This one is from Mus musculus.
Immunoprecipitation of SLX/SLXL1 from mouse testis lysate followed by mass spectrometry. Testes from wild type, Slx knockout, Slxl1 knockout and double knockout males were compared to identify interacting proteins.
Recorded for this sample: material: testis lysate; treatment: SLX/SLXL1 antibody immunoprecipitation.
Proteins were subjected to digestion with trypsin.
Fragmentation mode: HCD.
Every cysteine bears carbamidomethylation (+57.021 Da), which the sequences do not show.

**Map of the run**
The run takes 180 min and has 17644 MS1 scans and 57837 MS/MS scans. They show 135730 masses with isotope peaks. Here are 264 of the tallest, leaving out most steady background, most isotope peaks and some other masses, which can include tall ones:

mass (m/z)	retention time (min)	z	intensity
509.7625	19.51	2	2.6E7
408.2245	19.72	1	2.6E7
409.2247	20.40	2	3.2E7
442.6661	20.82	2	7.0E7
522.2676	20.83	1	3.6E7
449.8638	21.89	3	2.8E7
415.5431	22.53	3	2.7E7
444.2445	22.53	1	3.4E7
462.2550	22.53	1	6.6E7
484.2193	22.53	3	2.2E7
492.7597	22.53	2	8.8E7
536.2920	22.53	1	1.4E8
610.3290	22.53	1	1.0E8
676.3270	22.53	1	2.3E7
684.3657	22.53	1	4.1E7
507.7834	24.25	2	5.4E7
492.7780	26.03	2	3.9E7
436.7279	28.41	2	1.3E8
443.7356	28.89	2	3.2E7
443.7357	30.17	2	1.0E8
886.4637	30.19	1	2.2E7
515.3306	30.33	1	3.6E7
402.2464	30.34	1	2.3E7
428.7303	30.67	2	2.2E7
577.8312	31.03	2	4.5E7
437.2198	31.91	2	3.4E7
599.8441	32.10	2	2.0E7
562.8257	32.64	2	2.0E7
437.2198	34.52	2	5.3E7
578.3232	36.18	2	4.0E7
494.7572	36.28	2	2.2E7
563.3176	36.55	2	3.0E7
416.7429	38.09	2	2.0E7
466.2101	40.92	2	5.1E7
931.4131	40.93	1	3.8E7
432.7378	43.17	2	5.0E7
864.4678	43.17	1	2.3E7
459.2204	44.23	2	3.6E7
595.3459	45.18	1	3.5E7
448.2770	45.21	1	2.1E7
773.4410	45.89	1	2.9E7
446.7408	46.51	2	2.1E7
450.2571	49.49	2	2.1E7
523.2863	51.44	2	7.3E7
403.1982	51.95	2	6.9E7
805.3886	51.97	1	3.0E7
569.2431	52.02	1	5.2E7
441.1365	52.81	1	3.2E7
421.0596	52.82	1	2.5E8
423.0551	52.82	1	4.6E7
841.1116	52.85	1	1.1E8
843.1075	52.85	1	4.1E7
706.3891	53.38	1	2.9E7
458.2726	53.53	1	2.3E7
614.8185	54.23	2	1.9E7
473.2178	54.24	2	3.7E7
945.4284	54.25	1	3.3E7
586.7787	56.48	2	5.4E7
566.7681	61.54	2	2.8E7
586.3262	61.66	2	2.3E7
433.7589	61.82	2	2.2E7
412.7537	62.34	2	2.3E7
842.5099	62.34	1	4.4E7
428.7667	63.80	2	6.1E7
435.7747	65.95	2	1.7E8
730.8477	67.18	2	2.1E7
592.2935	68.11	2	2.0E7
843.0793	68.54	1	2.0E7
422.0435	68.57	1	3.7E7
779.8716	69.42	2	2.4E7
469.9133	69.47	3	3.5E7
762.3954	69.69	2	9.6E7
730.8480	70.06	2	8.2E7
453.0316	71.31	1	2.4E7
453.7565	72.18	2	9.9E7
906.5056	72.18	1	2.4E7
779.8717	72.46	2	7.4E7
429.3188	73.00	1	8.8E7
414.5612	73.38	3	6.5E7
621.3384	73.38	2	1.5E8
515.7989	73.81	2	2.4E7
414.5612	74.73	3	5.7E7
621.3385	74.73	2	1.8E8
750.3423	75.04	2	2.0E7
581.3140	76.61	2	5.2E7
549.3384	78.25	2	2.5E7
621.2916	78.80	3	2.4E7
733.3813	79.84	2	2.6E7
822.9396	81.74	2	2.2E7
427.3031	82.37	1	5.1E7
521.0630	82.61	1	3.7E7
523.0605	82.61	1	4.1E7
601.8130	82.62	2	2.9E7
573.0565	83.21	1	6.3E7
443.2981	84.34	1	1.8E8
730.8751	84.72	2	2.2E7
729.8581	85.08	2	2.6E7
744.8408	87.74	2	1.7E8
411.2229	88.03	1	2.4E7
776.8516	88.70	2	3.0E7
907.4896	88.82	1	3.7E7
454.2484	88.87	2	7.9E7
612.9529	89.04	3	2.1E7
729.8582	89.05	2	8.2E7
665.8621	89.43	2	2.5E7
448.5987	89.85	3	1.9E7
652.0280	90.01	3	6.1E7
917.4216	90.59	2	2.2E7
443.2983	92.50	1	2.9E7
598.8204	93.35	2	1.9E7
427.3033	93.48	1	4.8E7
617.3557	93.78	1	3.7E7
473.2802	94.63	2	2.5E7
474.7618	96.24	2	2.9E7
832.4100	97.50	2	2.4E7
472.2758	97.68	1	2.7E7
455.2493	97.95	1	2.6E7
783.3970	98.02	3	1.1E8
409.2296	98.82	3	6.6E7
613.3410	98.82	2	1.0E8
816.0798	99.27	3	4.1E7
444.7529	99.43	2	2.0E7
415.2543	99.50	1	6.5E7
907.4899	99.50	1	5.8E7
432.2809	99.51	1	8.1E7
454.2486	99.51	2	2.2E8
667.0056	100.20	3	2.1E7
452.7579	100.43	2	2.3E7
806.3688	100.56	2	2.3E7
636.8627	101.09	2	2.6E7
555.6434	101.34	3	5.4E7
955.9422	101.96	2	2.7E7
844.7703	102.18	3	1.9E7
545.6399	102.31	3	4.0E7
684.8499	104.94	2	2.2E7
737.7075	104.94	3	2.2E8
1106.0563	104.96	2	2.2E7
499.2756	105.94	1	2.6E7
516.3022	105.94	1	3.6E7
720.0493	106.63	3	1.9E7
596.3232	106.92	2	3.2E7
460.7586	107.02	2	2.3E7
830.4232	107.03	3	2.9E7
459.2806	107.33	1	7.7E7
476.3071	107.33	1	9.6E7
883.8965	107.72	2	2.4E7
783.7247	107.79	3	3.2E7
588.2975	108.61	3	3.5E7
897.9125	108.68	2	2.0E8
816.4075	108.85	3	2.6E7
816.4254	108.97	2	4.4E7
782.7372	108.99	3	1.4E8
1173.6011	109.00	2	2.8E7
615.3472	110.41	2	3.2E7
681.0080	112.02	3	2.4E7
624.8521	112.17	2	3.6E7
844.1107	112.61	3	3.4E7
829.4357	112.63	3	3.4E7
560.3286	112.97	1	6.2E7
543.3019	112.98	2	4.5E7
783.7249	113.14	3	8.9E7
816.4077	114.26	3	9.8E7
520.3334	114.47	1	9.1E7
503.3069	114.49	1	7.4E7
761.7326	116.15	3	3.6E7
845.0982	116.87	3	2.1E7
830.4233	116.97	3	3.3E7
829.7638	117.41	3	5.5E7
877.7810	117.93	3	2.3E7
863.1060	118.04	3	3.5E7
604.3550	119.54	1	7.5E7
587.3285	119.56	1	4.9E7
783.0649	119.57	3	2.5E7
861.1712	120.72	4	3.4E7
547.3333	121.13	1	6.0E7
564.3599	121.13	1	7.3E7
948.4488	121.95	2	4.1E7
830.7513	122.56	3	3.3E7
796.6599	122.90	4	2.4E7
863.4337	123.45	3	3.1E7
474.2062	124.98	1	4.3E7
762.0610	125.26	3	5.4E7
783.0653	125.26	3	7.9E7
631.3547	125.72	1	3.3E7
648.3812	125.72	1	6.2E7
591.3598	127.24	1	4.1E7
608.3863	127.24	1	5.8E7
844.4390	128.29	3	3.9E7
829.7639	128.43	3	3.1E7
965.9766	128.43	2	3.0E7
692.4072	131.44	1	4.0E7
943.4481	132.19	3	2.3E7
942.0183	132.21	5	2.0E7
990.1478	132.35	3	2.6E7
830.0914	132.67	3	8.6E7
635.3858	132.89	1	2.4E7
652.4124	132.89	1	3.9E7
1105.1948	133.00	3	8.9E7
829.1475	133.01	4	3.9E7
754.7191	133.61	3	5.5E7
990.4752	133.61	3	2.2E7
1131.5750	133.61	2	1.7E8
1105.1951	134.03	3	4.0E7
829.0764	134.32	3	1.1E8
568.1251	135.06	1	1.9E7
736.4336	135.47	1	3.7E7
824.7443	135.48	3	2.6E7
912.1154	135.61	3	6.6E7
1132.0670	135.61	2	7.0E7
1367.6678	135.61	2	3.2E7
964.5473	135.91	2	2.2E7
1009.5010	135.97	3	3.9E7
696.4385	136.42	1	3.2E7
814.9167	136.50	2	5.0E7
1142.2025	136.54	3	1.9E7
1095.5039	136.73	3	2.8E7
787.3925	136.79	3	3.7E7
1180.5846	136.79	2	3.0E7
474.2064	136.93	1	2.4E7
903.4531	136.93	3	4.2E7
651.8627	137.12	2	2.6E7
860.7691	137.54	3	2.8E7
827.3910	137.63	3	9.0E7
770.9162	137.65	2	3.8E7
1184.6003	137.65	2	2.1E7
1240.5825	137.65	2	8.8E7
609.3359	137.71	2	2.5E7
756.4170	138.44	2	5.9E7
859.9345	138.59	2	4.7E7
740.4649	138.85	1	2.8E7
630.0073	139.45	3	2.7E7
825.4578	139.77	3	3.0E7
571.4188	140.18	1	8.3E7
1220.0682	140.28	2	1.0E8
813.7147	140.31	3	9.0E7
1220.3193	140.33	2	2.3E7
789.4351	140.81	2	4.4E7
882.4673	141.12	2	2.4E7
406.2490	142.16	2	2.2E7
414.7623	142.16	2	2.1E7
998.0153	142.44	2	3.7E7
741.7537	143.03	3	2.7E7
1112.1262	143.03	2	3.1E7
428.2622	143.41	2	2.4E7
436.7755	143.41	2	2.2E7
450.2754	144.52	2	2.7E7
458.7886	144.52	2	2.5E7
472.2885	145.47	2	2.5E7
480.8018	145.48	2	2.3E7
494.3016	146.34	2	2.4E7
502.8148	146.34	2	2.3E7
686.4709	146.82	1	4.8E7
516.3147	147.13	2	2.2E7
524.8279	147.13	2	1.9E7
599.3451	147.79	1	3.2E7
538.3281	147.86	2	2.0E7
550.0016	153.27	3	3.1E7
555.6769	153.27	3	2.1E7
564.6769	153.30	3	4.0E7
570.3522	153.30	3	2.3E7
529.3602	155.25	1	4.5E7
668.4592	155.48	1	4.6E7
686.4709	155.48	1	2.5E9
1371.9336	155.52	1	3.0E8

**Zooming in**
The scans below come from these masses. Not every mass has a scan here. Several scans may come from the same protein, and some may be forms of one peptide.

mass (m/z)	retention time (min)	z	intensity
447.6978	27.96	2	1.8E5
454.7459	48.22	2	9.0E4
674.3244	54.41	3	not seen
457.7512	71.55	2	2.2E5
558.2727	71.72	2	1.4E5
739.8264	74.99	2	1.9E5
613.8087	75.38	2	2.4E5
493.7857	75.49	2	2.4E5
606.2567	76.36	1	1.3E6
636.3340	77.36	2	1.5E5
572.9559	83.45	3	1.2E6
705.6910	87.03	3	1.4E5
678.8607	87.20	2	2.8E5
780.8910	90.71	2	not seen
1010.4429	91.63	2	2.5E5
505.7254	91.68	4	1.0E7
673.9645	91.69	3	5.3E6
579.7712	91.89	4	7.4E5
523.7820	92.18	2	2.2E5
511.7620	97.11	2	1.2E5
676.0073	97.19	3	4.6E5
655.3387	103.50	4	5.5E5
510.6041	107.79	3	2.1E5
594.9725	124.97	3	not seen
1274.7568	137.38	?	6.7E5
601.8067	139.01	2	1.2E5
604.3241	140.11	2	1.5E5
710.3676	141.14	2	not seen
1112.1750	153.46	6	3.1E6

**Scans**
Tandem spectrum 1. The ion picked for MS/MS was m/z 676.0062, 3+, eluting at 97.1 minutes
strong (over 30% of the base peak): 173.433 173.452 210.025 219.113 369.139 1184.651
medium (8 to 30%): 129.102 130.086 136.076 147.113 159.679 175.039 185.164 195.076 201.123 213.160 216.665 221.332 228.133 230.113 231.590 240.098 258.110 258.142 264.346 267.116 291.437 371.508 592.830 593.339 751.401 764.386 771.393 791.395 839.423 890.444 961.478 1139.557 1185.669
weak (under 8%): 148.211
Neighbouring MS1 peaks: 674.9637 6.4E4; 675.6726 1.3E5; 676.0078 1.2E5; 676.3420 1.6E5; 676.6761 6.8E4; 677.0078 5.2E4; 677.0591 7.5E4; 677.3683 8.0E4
Sequence: QEQVTTAVAHAVEQQMQK
Posterior probability: 0.90
Source protein: Calcium homeostasis endoplasmic reticulum protein (Cherp, Q8CGZ0)
Peak identities:
147.113	y1
890.444	y7
961.478	y8
771.393	y14++
258.110	b2
129.102	y1-H2O
130.086	y1-NH3
240.098	b2-H2O
369.139	b3-NH3
839.423	b8-H2O
230.113	a2

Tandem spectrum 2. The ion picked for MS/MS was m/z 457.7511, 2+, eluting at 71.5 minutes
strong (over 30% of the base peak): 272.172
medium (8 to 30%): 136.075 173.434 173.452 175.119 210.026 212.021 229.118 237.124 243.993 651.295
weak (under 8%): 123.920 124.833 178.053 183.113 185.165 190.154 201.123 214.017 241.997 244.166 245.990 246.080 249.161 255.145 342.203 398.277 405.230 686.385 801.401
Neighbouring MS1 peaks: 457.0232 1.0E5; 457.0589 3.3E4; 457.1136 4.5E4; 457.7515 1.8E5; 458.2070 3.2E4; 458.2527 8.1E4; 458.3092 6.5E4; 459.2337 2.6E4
Sequence: LDLVSDPR
Posterior probability: 0.99
Source protein: RIB43A-like with coiled-coils protein 1 (Ribc1, Q9D0B8)
Peak identities:
175.119	y1
272.172	y2
686.385	y6
801.401	y7
229.118	b2
342.203	b3
255.145	y2-NH3
201.123	a2

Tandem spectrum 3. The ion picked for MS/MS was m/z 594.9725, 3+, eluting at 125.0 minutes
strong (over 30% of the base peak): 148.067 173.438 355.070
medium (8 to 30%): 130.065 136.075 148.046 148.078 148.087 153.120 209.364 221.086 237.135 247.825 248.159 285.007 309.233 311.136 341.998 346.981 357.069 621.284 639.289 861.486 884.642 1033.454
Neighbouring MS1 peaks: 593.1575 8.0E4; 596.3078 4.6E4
Sequence: HVEWSPWNCILLTK
Posterior probability: 0.90
Source protein: IQ motif and ubiquitin-like domain-containing protein (Iqub, Q8CDK3)
Peak identities:
248.159	y2
861.486	y7
237.135	b2
639.289	b5
621.284	b5-H2O

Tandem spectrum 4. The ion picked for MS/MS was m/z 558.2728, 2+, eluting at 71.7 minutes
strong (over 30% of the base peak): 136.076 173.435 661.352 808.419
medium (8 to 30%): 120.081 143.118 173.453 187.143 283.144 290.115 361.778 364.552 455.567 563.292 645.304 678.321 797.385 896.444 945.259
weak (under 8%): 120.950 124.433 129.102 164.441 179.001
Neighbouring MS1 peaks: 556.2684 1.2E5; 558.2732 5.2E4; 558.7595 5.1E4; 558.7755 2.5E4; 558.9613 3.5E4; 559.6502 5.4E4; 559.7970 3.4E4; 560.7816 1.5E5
Sequence: GSYFGTENLK
Posterior probability: 0.60
Source protein: Nuclear RNA export factor 1 (Nxf1, Q99JX7), if the peptide is right
Peak identities:
661.352	y6
808.419	y7
129.102	y1-H2O
290.115	b3-H2O
120.081	imm. F
136.076	imm. Y

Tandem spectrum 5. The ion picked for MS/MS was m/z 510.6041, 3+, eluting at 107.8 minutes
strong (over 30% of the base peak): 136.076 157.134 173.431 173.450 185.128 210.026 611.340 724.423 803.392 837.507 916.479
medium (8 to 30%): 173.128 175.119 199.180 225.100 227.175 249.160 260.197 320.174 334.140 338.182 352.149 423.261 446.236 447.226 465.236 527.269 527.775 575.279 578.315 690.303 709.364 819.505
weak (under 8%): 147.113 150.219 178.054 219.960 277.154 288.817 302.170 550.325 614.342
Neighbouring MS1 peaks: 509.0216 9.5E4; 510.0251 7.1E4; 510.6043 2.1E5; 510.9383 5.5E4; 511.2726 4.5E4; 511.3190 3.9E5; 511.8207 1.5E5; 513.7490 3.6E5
Sequence: LYLSHLLDEAAER
Posterior probability: 0.99
Source protein: CEP295 N-terminal-like protein (Cep295nl, Q497N6)
Peak identities:
175.119	y1
446.236	y4
575.279	y5
690.303	y6
803.392	y7
916.479	y8
527.269	y9++
277.154	b2
578.315	b10++
249.160	a2
320.174	int. LSH-H2O
338.182	int. LSH
136.076	imm. Y
Looks chimeric with: ALLLSTYIK [z=2] - y1 147.113, b2 185.128, y2 260.197, y3 423.261, y5 611.340, y6 724.423, y7 837.507

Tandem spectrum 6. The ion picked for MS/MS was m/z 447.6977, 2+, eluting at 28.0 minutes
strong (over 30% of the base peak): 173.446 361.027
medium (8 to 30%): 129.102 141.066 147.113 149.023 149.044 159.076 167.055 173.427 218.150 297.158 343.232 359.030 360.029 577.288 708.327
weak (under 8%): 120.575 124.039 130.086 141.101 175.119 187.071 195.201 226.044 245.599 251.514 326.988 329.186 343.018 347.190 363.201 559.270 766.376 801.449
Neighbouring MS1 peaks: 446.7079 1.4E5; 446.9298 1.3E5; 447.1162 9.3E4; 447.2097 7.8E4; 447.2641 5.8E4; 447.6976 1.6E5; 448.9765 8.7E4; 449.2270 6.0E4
Sequence: GEMETEAK
Posterior probability: 0.99
Source protein: Germ cell nuclear acidic protein (Gcna, A0A1D9BZF0)
Peak identities:
147.113	y1
218.150	y2
347.190	y3
577.288	y5
708.327	y6
187.071	b2
129.102	y1-H2O
130.086	y1-NH3
329.186	y3-H2O
559.270	y5-H2O
159.076	a2

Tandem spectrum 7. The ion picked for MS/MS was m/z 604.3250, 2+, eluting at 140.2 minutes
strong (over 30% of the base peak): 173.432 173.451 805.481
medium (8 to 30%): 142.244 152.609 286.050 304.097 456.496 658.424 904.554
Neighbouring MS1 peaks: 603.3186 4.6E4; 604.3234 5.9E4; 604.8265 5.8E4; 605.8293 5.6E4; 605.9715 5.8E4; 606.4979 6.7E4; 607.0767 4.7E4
Sequence: DGMVFLADVLK
Posterior probability: 0.90
Source protein: Leucine-rich repeat-containing protein 34 (Lrrc34, Q9DAM1)
Peak identities:
658.424	y6
805.481	y7
904.554	y8
304.097	b3

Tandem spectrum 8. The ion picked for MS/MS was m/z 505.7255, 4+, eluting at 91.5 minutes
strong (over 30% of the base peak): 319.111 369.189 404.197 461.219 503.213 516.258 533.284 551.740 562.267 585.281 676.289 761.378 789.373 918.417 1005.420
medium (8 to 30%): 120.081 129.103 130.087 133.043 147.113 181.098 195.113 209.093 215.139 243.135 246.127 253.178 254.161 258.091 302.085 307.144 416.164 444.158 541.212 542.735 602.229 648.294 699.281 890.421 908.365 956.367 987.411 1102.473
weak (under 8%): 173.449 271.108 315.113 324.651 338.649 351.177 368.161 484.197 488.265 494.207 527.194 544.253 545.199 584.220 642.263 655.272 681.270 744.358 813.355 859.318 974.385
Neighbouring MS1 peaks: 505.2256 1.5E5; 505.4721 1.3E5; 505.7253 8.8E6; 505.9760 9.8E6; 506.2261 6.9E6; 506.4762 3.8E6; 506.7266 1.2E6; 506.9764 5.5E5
Sequence: GLM[Oxidation]CPDHKEEVTHYCK
Posterior probability: 0.90
Source protein: Tripartite motif-containing protein 46 (Trim46, Q7TNM2)
Peak identities:
147.113	y1
307.144	y2
404.197	y6++
542.735	b9++
129.103	y1-H2O
130.087	y1-NH3
789.373	y6-H2O
918.417	y7-H2O
133.043	imm. C(cam)

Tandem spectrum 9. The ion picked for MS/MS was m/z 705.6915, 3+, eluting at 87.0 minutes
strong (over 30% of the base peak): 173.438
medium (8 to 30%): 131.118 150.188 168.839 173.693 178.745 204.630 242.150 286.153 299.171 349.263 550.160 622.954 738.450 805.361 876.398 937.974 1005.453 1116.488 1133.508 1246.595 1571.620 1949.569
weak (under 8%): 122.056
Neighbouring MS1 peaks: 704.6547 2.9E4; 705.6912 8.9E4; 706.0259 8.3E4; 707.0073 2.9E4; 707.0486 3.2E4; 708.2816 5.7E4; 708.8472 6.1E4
Sequence: IQGLTDLQLQEADEEKER
Posterior probability: 0.90
Source protein: Centriolin (Cntrl, A2AL36)
Peak identities:
805.361	y6
876.398	y7
1005.453	y8
1133.508	y9
1246.595	y10
242.150	b2
299.171	b3
286.153	y2-H2O
1116.488	y9-NH3

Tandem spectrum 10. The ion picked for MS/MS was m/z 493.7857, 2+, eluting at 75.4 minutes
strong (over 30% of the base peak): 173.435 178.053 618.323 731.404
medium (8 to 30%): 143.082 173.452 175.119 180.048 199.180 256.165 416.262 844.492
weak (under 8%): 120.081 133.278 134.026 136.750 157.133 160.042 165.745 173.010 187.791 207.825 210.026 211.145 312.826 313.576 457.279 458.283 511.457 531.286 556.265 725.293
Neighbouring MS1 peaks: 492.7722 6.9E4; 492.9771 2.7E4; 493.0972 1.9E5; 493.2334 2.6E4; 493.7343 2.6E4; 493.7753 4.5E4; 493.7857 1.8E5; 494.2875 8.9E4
Sequence: AALLSDQLR
Posterior probability: 0.99
Source protein: RIB43A-like with coiled-coils protein 1 (Ribc1, Q9D0B8)
Peak identities:
175.119	y1
416.262	y3
531.286	y4
618.323	y5
731.404	y6
844.492	y7
143.082	b2
256.165	b3

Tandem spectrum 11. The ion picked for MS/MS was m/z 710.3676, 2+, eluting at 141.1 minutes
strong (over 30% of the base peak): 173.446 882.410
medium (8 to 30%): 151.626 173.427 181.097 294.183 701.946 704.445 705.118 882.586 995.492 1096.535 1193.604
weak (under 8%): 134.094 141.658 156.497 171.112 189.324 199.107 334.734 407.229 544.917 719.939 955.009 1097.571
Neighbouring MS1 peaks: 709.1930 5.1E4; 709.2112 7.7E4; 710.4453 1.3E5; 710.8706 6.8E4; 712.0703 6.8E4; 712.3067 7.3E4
Sequence: [Acetyl]-ALPTLPSYWSSR
Posterior probability: 0.90
Source protein: Trichoplein keratin filament-binding protein (Tchp, Q3TVW5)
Peak identities:
882.410	y7
995.492	y8
1096.535	y9
1193.604	y10
407.229	b4-H2O
171.112	int. PT-CO
181.097	int. PT-H2O
199.107	int. PT

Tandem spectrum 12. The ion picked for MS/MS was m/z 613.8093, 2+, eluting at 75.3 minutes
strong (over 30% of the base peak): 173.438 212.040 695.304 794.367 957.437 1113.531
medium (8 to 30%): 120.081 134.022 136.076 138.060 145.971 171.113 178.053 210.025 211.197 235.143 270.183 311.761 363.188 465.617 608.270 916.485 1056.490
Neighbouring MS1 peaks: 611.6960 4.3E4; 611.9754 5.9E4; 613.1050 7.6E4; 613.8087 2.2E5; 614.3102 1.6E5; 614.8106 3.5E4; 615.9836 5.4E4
Sequence: IGVYVSNMTDK
Posterior probability: 0.99
Source protein: IQ motif and ubiquitin-like domain-containing protein (Iqub, Q8CDK3)
Peak identities:
363.188	y3
608.270	y5
695.304	y6
794.367	y7
957.437	y8
1056.490	y9
1113.531	y10
171.113	b2
270.183	b3
136.076	imm. Y

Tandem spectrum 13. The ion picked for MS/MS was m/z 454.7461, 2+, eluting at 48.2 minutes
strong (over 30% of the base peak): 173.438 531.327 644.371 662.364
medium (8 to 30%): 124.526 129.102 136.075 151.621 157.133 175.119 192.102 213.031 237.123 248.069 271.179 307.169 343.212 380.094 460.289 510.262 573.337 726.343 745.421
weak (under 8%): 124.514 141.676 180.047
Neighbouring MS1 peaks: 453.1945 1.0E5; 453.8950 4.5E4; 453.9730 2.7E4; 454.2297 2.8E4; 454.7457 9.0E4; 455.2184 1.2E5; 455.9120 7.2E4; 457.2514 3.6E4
Sequence: YTASTPLR
Posterior probability: 0.90
Source protein: Centriolin (Cntrl, A2AL36)
Peak identities:
175.119	y1
573.337	y5
644.371	y6
745.421	y7
271.179	y2-NH3
237.123	a2
136.075	imm. Y

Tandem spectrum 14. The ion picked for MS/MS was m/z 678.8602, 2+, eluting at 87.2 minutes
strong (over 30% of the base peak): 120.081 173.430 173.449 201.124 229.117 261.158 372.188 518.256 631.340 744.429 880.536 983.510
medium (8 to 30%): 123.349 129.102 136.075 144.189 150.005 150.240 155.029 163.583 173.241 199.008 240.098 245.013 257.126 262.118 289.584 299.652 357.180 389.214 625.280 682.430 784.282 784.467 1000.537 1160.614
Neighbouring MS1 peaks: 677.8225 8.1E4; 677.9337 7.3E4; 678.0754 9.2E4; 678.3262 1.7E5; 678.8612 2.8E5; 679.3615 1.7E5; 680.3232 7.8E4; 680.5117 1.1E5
Sequence: DLQQQILEQNK
Posterior probability: 0.99
Source protein: CEP295 N-terminal-like protein (Cep295nl, Q497N6)
Peak identities:
261.158	y2
389.214	y3
518.256	y4
631.340	y5
744.429	y6
1000.537	y8
229.117	b2
357.180	b3
129.102	y1-H2O
372.188	y3-NH3
983.510	y8-NH3
201.124	a2
257.126	int. QQ

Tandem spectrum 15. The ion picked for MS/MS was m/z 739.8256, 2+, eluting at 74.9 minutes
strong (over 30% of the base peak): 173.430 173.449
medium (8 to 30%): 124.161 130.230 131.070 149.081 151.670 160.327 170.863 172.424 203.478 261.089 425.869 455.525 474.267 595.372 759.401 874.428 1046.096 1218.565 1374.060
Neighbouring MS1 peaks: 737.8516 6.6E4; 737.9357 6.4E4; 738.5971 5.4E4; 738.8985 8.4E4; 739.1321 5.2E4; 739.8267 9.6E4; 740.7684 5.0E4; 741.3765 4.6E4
Sequence: MEENTDAVDELGR
Posterior probability: 0.90
Source protein: Ankrd36 protein (Ankrd48, Q9EQ29)
Peak identities:
474.267	y4
759.401	y7
874.428	y8
1218.565	y11
261.089	b2

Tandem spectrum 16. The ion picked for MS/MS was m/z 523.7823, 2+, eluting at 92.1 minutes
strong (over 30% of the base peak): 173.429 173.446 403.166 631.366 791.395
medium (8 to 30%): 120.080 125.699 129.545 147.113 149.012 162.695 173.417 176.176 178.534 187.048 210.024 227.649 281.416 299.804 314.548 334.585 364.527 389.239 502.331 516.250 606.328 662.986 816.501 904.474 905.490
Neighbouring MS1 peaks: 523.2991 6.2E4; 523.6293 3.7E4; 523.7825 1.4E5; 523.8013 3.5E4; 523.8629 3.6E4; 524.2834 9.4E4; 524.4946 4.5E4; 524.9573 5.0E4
Sequence: AALCELLEK
Posterior probability: 0.99
Source protein: IQ motif and ubiquitin-like domain-containing protein (Iqub, Q8CDK3)
Peak identities:
147.113	y1
389.239	y3
631.366	y5
791.395	y6
904.474	y7
403.166	int. LCE
516.250	int. LCEL

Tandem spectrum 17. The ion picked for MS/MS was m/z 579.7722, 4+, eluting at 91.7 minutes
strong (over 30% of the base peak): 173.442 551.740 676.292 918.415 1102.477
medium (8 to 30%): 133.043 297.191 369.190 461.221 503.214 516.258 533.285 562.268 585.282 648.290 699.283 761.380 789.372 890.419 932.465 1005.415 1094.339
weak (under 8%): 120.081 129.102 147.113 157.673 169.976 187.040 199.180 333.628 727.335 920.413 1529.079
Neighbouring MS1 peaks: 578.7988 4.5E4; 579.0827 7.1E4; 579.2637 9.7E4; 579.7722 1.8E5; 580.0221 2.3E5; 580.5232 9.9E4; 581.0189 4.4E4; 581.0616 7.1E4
Sequence: no reliable match

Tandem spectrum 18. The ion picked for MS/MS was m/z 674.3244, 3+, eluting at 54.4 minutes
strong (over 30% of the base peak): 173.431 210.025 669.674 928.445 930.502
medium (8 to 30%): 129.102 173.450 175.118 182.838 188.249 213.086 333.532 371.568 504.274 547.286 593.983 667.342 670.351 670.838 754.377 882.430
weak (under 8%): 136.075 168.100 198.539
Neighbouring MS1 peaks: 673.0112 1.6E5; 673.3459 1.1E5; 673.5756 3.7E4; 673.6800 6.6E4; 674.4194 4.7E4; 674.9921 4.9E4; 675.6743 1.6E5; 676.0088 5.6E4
Sequence: LKADQNPDEQQSYSEIR
Posterior probability: 0.90
Source protein: CEP295 N-terminal-like protein (Cep295nl, Q497N6)
Peak identities:
175.118	y1
504.274	y4
667.342	y5
754.377	y6
670.351	b6
882.430	b8
136.075	imm. Y

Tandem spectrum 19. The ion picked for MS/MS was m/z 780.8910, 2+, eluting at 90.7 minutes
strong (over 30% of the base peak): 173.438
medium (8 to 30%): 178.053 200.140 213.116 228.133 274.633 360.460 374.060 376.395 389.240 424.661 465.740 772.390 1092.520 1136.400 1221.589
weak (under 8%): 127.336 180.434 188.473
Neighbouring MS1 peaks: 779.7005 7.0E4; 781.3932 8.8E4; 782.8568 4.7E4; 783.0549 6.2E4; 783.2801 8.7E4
Sequence: NLLQTESDAEALEK
Posterior probability: 0.60
Source protein: Centriolin (Cntrl, A2AL36), if the peptide is right
Peak identities:
389.240	y3
1092.520	y10
228.133	b2
200.140	a2
772.390	precursor-NH3++

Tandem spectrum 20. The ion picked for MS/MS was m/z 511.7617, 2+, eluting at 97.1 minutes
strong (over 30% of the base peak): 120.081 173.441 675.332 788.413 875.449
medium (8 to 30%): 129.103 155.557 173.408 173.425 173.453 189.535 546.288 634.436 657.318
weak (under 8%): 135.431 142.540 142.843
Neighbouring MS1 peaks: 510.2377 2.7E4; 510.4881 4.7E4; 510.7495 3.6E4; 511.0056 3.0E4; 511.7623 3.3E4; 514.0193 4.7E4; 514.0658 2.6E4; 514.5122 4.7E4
Sequence: FSLEEIER
Posterior probability: 0.99
Source protein: Centriolin (Cntrl, A2AL36)
Peak identities:
546.288	y4
675.332	y5
788.413	y6
875.449	y7
657.318	y5-H2O
120.081	imm. F

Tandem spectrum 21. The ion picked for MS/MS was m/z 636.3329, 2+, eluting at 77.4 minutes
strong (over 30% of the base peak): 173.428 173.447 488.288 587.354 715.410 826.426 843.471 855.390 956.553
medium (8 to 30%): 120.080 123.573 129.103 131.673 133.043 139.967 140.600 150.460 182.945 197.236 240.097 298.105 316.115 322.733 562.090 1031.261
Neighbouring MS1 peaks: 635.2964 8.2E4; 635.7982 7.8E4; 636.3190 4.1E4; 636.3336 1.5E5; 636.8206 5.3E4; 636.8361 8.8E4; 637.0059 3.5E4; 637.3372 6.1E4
Sequence: EGELQQVELAR
Posterior probability: 0.99
Source protein: Trichoplein keratin filament-binding protein (Tchp, Q3TVW5)
Peak identities:
488.288	y4
587.354	y5
715.410	y6
843.471	y7
956.553	y8
316.115	b3
298.105	b3-H2O

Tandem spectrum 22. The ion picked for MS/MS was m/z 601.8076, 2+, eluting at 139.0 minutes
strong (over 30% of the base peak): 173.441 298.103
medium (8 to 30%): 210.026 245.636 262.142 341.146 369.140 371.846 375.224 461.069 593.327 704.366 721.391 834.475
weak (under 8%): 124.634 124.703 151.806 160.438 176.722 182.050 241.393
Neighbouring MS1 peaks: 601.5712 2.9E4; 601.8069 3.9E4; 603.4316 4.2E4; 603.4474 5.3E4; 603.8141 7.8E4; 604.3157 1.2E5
Sequence: [Gln->pyro-Glu]-QDAAIQAFLDK
Posterior probability: 0.99
Source protein: IQ motif and ubiquitin-like domain-containing protein (Iqub, Q8CDK3)
Peak identities:
262.142	y2
375.224	y3
593.327	y5
721.391	y6
834.475	y7
298.103	b3
369.140	b4
704.366	y6-NH3
341.146	a4

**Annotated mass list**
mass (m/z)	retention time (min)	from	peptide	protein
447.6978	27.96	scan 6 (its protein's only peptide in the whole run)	GEMETEAK	Gcna (rests on one peptide)
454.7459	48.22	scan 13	YTASTPLR	Cntrl
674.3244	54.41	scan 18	LKADQNPDEQQSYSEIR	Cep295nl
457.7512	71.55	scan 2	LDLVSDPR	Ribc1
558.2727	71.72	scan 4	GSYFGTENLK (uncertain)	Nxf1, if the peptide is right
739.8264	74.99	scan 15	MEENTDAVDELGR	Ankrd48
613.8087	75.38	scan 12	IGVYVSNMTDK	Iqub
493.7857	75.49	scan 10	AALLSDQLR	Ribc1
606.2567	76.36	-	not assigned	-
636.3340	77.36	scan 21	EGELQQVELAR	Tchp
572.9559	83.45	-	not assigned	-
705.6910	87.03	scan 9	IQGLTDLQLQEADEEKER	Cntrl
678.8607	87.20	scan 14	DLQQQILEQNK	Cep295nl
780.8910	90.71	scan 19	NLLQTESDAEALEK (uncertain)	Cntrl, if the peptide is right
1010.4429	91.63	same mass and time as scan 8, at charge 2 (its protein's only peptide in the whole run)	GLM[Oxidation]CPDHKEEVTHYCK	Trim46 (rests on one peptide)
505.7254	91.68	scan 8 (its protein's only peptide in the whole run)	GLM[Oxidation]CPDHKEEVTHYCK	Trim46 (rests on one peptide)
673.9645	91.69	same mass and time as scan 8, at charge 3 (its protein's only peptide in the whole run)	GLM[Oxidation]CPDHKEEVTHYCK	Trim46 (rests on one peptide)
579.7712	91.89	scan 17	not assigned	-
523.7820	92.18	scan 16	AALCELLEK	Iqub
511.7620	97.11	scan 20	FSLEEIER	Cntrl
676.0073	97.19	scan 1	QEQVTTAVAHAVEQQMQK	Cherp
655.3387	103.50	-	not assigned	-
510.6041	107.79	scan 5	LYLSHLLDEAAER	Cep295nl
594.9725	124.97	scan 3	HVEWSPWNCILLTK	Iqub
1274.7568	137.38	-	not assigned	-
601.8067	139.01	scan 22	[Gln->pyro-Glu]-QDAAIQAFLDK	Iqub
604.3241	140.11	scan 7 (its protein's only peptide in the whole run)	DGMVFLADVLK	Lrrc34 (rests on one peptide)
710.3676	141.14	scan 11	[Acetyl]-ALPTLPSYWSSR	Tchp
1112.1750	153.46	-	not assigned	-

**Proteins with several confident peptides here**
- Scans 2 and 10: 2 peptides of RIB43A-like with coiled-coils protein 1 (Ribc1, Q9D0B8). These scans cover residues 4-11 and 181-189 of its 379 residues.
- Scans 3, 12, 16 and 22: 4 peptides of IQ motif and ubiquitin-like domain-containing protein (Iqub, Q8CDK3). These scans cover residues 307-317, 428-436, 456-466 and 700-713 of its 788 residues.
- Scans 5, 14 and 18: 3 peptides of CEP295 N-terminal-like protein (Cep295nl, Q497N6). These scans cover residues 72-84, 286-302 and 503-513 of its 533 residues.
- Scans 9, 13 and 20: 3 peptides of Centriolin (Cntrl, A2AL36). These scans cover residues 267-274, 930-947 and 1173-1180 of its 2334 residues. Scan 19 may belong here too.
- Scans 11 and 21: 2 peptides of Trichoplein keratin filament-binding protein (Tchp, Q3TVW5). These scans cover residues 2-13 and 306-316 of its 497 residues.